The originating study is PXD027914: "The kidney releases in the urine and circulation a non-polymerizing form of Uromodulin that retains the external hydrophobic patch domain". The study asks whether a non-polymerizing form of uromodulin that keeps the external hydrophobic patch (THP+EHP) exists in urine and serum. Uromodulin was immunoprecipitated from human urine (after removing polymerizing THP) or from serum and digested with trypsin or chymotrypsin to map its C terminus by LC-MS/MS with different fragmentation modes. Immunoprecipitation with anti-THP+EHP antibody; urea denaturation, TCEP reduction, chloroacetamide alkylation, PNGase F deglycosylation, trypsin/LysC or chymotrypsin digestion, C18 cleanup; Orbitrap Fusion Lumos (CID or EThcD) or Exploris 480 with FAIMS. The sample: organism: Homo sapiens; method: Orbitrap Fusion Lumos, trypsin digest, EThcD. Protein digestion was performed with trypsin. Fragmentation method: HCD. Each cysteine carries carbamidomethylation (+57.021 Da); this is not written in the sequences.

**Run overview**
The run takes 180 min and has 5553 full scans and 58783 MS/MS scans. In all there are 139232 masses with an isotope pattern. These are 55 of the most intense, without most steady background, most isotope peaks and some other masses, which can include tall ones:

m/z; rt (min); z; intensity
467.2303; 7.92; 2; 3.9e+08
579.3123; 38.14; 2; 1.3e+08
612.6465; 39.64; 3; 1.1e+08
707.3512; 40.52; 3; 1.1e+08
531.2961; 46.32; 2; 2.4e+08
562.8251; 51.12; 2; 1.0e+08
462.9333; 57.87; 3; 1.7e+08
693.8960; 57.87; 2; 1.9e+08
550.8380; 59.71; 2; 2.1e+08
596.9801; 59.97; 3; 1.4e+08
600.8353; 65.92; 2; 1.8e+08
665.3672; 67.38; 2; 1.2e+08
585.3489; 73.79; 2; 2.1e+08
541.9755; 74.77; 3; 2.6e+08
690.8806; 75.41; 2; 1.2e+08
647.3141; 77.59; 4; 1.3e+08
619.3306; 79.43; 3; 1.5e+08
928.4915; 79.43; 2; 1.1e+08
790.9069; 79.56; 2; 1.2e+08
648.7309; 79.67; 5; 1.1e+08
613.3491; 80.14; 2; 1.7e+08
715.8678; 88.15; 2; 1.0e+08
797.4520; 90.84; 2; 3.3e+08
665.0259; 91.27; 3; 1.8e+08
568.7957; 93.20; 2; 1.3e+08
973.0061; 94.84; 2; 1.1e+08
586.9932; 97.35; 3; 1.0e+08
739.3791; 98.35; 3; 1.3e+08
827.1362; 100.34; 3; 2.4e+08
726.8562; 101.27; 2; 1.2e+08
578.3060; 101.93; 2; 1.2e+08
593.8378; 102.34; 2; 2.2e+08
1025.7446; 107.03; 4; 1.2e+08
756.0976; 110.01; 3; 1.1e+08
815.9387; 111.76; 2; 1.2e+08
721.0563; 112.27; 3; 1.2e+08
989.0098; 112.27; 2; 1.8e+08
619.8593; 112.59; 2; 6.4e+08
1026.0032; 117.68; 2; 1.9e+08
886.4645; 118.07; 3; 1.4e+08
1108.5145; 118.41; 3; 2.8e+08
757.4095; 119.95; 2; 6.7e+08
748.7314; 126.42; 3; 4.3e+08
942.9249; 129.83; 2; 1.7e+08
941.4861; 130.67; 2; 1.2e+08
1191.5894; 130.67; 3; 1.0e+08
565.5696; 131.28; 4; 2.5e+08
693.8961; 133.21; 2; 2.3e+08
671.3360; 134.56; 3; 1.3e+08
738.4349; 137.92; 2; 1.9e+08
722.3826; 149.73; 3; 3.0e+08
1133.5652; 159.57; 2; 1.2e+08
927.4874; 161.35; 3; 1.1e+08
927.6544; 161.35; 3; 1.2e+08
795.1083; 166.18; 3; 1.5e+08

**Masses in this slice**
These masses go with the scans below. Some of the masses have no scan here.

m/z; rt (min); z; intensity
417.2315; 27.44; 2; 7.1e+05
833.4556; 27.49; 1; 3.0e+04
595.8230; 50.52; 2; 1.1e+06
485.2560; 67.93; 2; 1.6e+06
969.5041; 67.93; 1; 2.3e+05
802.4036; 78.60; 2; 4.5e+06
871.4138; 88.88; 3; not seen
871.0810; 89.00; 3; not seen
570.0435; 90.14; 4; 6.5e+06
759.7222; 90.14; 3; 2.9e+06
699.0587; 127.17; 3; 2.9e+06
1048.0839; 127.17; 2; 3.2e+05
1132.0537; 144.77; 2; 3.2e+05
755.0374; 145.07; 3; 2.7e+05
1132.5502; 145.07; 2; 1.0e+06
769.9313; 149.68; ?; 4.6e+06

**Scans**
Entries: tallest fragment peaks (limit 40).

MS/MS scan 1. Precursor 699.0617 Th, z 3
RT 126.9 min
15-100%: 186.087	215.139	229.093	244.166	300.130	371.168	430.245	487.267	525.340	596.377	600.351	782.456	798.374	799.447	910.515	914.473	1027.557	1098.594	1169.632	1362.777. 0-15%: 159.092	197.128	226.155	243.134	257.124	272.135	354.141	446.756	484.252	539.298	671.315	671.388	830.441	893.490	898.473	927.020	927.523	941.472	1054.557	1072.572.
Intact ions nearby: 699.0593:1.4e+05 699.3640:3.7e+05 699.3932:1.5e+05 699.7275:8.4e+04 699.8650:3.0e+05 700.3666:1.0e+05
Assignments: 244.17 is y2 +PK; 525.34 is y5 +PAL; 596.38 is y6 +A; 782.46 is y7 +W; 910.52 is y8 +Q; 1362.78 is y12; 927.02 is y17^2; 243.13 is b2 +EI; 830.44 is b8; 1072.57 is b10 +EL; 226.16 is y2-H2O; 893.49 is y8-NH3; 941.47 is b9-H2O; 1054.56 is b10-H2O; 215.14 is a2; 159.09 is immonium W; 927.52 is y17^2 13C
Leading candidate: EIGSFAKPELIQWAPALPK 99%

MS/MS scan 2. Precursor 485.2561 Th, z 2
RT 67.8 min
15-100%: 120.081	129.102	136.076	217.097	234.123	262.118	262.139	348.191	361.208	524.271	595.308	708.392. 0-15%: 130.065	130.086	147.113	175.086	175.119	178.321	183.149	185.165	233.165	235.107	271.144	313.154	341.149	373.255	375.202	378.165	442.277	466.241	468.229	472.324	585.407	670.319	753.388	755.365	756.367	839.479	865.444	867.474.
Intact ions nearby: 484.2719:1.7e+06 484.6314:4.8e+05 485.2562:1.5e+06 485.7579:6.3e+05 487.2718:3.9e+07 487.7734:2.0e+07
Assignments: 147.11 is y1 +K; 262.14 is y2 +D; 361.21 is y3 +V; 524.27 is y4 +Y; 595.31 is y5 +A; 708.39 is y6 +L; 262.12 is b2 +NF; 375.20 is b3 +L; 129.10 is y1-H2O; 130.09 is y1-NH3; 234.12 is a2; 235.11 is int. AY; 348.19 is int. LAY; 378.17 is int. YVD; 120.08 is immonium F; 136.08 is immonium Y
Leading candidate: NFLAYVDK 99%

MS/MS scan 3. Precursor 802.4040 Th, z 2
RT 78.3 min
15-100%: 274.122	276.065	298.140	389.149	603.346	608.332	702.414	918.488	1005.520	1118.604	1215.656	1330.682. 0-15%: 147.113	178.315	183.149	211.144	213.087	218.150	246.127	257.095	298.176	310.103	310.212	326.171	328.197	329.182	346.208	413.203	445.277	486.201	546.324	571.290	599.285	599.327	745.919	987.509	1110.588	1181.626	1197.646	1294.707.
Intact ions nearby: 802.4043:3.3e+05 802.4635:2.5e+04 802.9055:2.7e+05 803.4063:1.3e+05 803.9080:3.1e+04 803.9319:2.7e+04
Assignments: 147.11 is y1 +K; 218.15 is y2 +A; 346.21 is y3 +Q; 445.28 is y4 +V; 546.32 is y5 +T; 603.35 is y6 +G; 702.41 is y7 +V; 918.49 is y9 +DT; 1005.52 is y10 +S; 1118.60 is y11 +L; 1215.66 is y12 +P; 608.33 is y12^2; 1330.68 is y13 +D; 274.12 is b2 +LC; 389.15 is b3 +D; 486.20 is b4 +P; 599.29 is b5 +L; 328.20 is y3-H2O; 329.18 is y3-NH3; 987.51 is y10-H2O; 1197.65 is y12-H2O; 599.33 is y12-H2O^2; 246.13 is a2; 571.29 is a5; 213.09 is int. DP; 276.07 is int. CD; 298.18 is int. PLS; 326.17 is int. DPL; 413.20 is int. DPLS
Leading candidate: LCDPLSDTVGTVQAK 99%
Probably co-isolated: IPVIASGGIHNLGDIK (2+), giving 211.14 is b2; 310.21 is b3; 1110.59 is y11; 1181.63 is y12; 1294.71 is y13

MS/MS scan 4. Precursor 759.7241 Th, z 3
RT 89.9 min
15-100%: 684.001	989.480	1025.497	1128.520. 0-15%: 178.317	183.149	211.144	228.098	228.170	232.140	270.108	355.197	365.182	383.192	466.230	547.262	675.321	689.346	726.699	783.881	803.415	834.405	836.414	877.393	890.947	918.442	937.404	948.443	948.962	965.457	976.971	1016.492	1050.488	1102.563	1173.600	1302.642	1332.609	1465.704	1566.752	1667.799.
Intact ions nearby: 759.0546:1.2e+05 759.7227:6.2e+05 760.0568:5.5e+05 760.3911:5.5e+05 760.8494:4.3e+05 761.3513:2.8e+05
Assignments: 232.14 is y2 +GR; 547.26 is y4 +WE; 675.32 is y5 +Q; 803.42 is y6 +K; 918.44 is y7 +D; 989.48 is y8 +A; 1102.56 is y9 +L; 1173.60 is y10 +A; 1302.64 is y11 +E; 1465.70 is y12 +Y; 1566.75 is y13 +T; 783.88 is y13^2; 1667.80 is y14 +T; 834.41 is y14^2; 890.95 is y15^2 +L; 976.97 is y17^2 +GD; 1025.50 is y18^2 +P; 684.00 is y18^3; 726.70 is y19^3 +K; 228.17 is b2 +VK; 1016.49 is y18-H2O^2; 211.14 is b2-NH3; 270.11 is int. PGD; 383.19 is int. PGDL
Leading candidate: VKPGDLTTYEALADKQWEGR 99%

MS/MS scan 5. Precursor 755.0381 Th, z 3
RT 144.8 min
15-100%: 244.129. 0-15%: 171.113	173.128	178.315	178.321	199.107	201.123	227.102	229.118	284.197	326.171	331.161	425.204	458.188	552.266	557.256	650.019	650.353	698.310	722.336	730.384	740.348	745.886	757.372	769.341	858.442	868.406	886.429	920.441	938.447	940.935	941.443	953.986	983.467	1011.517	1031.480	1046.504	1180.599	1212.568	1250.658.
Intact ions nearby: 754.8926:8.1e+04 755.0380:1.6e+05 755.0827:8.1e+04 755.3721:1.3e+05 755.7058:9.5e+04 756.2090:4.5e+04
Assignments: 244.13 is y2 +PQ; 331.16 is y3 +S; 757.37 is y7; 229.12 is b2 +DI; 458.19 is b4 +DN; 557.26 is b5 +V; 983.47 is b9; 227.10 is y2-NH3; 740.35 is y7-NH3; 769.34 is b7-H2O; 868.41 is b8-H2O; 201.12 is a2; 171.11 is int. PT-CO; 199.11 is int. PT; 326.17 is int. PLD; 425.20 is int. PTPE; 552.27 is int. PEPLD
Leading candidate: DIDNVETVPVPTPEPLDTSPQ 85%

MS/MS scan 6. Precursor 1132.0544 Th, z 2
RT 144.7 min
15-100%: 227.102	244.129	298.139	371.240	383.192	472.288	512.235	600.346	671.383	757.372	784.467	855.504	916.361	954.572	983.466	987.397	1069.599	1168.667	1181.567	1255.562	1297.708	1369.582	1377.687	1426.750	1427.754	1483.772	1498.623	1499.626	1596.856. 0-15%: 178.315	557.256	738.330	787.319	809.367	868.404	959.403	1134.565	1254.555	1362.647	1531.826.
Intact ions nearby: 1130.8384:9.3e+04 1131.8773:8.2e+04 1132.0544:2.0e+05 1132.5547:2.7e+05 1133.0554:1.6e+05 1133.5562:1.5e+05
Same neutral mass as scan 5, at another charge and at about the same time. Shared peaks include scan 5's b5, b9, y2 and y7.
Assignments: 244.13 is y2 +PQ; 757.37 is y7; 1181.57 is y11; 557.26 is b5; 983.47 is b9; 1377.69 is b13; 227.10 is y2-NH3; 868.40 is b8-H2O
Leading candidate: DIDNVETVPVPTPEPLDTSPQ 90%
Probably co-isolated: MQFQHDEAPGLDEPEALGEEVDVALAQTPVR (3+), giving 371.24 is y3; 472.29 is y4; 600.35 is y5; 671.38 is y6; 784.47 is y7; 787.32 is b6; 855.50 is y8; 916.36 is b7; 954.57 is y9; 987.40 is b8; 1069.60 is y10; 1168.67 is y11; 1254.56 is b11; 1297.71 is y12; 1369.58 is b12; 1426.75 is y13; 1483.77 is y14; 1498.62 is b13; 1596.86 is y15

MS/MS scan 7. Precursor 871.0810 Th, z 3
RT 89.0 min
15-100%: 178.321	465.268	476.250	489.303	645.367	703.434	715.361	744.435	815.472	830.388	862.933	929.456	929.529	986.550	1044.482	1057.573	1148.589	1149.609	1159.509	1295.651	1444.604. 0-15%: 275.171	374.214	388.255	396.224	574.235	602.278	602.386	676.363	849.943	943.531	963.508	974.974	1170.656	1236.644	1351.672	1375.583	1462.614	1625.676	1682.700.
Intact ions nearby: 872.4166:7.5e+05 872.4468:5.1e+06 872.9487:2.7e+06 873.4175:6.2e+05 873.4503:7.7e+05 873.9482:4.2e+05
Assignments: 275.17 is y2 +QK; 388.26 is y3 +L; 489.30 is y4 +T; 602.39 is y5 +I; 703.43 is y6 +T; 929.53 is y8 +PE; 465.27 is y8^2; 986.55 is y9 +G; 1149.61 is y10 +Y; 1236.64 is y11 +S; 1351.67 is y12 +D; 602.28 is b6; 715.36 is b7 +L; 830.39 is b8 +D; 929.46 is b9 +V; 1044.48 is b10 +D; 1159.51 is b11 +D; 1375.58 is b13 +TD; 1462.61 is b14 +S; 1625.68 is b15 +Y; 1682.70 is b16 +G; 1444.60 is b14-H2O
Leading candidate: KGTDAELDVDDTDSYGPETITLQK 99%

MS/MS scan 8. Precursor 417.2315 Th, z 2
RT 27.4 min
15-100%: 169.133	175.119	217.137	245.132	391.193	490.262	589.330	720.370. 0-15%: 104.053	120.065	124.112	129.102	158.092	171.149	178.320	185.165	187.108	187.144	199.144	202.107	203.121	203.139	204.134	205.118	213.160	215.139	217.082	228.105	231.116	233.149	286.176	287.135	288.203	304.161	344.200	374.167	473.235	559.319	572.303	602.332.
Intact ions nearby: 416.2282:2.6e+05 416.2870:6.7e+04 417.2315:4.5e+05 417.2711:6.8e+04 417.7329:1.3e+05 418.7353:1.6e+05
Assignments: 175.12 is y1 +R; 304.16 is y2 +E; 391.19 is y3 +S; 490.26 is y4 +V; 589.33 is y5 +V; 720.37 is y6 +M; 245.13 is b2 +LM; 344.20 is b3 +V; 158.09 is y1-NH3; 287.14 is y2-NH3; 374.17 is y3-NH3; 473.24 is y4-NH3; 572.30 is y5-NH3; 217.14 is a2; 171.15 is int. VV-CO; 187.11 is int. VS; 199.14 is int. VV; 203.12 is int. MV-CO; 217.08 is int. SE; 231.12 is int. MV; 286.18 is int. VVS; 104.05 is immonium M
Leading candidate: LMVVSER 99%

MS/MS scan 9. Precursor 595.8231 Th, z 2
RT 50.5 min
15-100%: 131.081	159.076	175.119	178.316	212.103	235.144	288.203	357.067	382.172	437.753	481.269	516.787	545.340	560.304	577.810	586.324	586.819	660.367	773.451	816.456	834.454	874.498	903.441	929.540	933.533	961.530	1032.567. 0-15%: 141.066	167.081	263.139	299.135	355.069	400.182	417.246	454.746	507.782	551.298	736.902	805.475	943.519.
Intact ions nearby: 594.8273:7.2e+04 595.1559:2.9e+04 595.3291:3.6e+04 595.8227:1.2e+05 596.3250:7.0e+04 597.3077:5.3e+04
Assignments: 175.12 is y1 +R; 288.20 is y2 +L; 417.25 is y3 +E; 545.34 is y4 +K; 660.37 is y5 +D; 773.45 is y6 +L; 874.50 is y7 +T; 437.75 is y7^2; 961.53 is y8 +S; 481.27 is y8^2; 1032.57 is y9 +A; 516.79 is y9^2; 560.30 is y10^2 +S; 159.08 is b2 +AS; 903.44 is b9; 943.52 is y8-H2O; 507.78 is y9-H2O^2; 551.30 is y10-H2O^2; 141.07 is b2-H2O; 212.10 is b3-H2O; 299.14 is b4-H2O; 400.18 is b5-H2O; 131.08 is a2; 586.82 is precursor-H2O^2
Leading candidate: ASASTLDKELR 99%

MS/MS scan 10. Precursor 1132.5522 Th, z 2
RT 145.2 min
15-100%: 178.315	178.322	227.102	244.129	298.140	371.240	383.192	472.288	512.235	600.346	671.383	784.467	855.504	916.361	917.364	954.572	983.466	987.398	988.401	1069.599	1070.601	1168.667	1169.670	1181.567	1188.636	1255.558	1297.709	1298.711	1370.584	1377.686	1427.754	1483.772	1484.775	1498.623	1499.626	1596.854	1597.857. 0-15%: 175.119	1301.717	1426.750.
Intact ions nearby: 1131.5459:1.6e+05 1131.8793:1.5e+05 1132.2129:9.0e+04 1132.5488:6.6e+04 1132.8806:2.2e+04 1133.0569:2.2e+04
Assignments: 244.13 is y2 +PQ; 1181.57 is y11; 983.47 is b9; 1377.69 is b13; 227.10 is y2-NH3
Leading candidate: DIDNVETVPVPTPEPLDTSPQ picked at isotope +1 60%

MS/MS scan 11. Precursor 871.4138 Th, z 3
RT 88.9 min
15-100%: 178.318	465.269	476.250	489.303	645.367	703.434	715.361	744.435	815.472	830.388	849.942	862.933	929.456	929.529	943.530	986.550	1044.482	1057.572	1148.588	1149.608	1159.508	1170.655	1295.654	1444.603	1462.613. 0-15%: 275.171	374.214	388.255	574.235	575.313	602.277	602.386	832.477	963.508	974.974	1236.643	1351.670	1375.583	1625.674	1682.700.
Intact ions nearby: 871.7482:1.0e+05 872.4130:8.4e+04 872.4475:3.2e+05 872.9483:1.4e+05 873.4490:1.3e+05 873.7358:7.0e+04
Assignments: 275.17 is y2 +QK; 388.26 is y3 +L; 489.30 is y4 +T; 602.39 is y5 +I; 703.43 is y6 +T; 832.48 is y7 +E; 929.53 is y8 +P; 465.27 is y8^2; 986.55 is y9 +G; 1149.61 is y10 +Y; 575.31 is y10^2; 1236.64 is y11 +S; 1351.67 is y12 +D; 602.28 is b6; 715.36 is b7 +L; 830.39 is b8 +D; 929.46 is b9 +V; 1044.48 is b10 +D; 1159.51 is b11 +D; 1375.58 is b13 +TD; 1462.61 is b14 +S; 1625.67 is b15 +Y; 1682.70 is b16 +G; 1444.60 is b14-H2O
Leading candidate: KGTDAELDVDDTDSYGPETITLQK picked at isotope +1 99%

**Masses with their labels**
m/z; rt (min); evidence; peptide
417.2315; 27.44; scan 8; LMVVSER
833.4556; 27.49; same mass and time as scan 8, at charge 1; LMVVSER
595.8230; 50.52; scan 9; ASASTLDKELR
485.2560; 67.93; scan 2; NFLAYVDK
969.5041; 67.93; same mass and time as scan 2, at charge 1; NFLAYVDK
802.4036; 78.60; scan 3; LCDPLSDTVGTVQAK
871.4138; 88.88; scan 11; KGTDAELDVDDTDSYGPETITLQK picked at isotope +1
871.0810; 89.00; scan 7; KGTDAELDVDDTDSYGPETITLQK
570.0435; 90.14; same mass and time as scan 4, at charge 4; VKPGDLTTYEALADKQWEGR
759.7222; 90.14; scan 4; VKPGDLTTYEALADKQWEGR
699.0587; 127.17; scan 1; EIGSFAKPELIQWAPALPK
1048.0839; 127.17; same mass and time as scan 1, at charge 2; EIGSFAKPELIQWAPALPK
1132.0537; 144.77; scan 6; DIDNVETVPVPTPEPLDTSPQ
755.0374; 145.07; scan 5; DIDNVETVPVPTPEPLDTSPQ
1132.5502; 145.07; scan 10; DIDNVETVPVPTPEPLDTSPQ picked at isotope +1 (uncertain)
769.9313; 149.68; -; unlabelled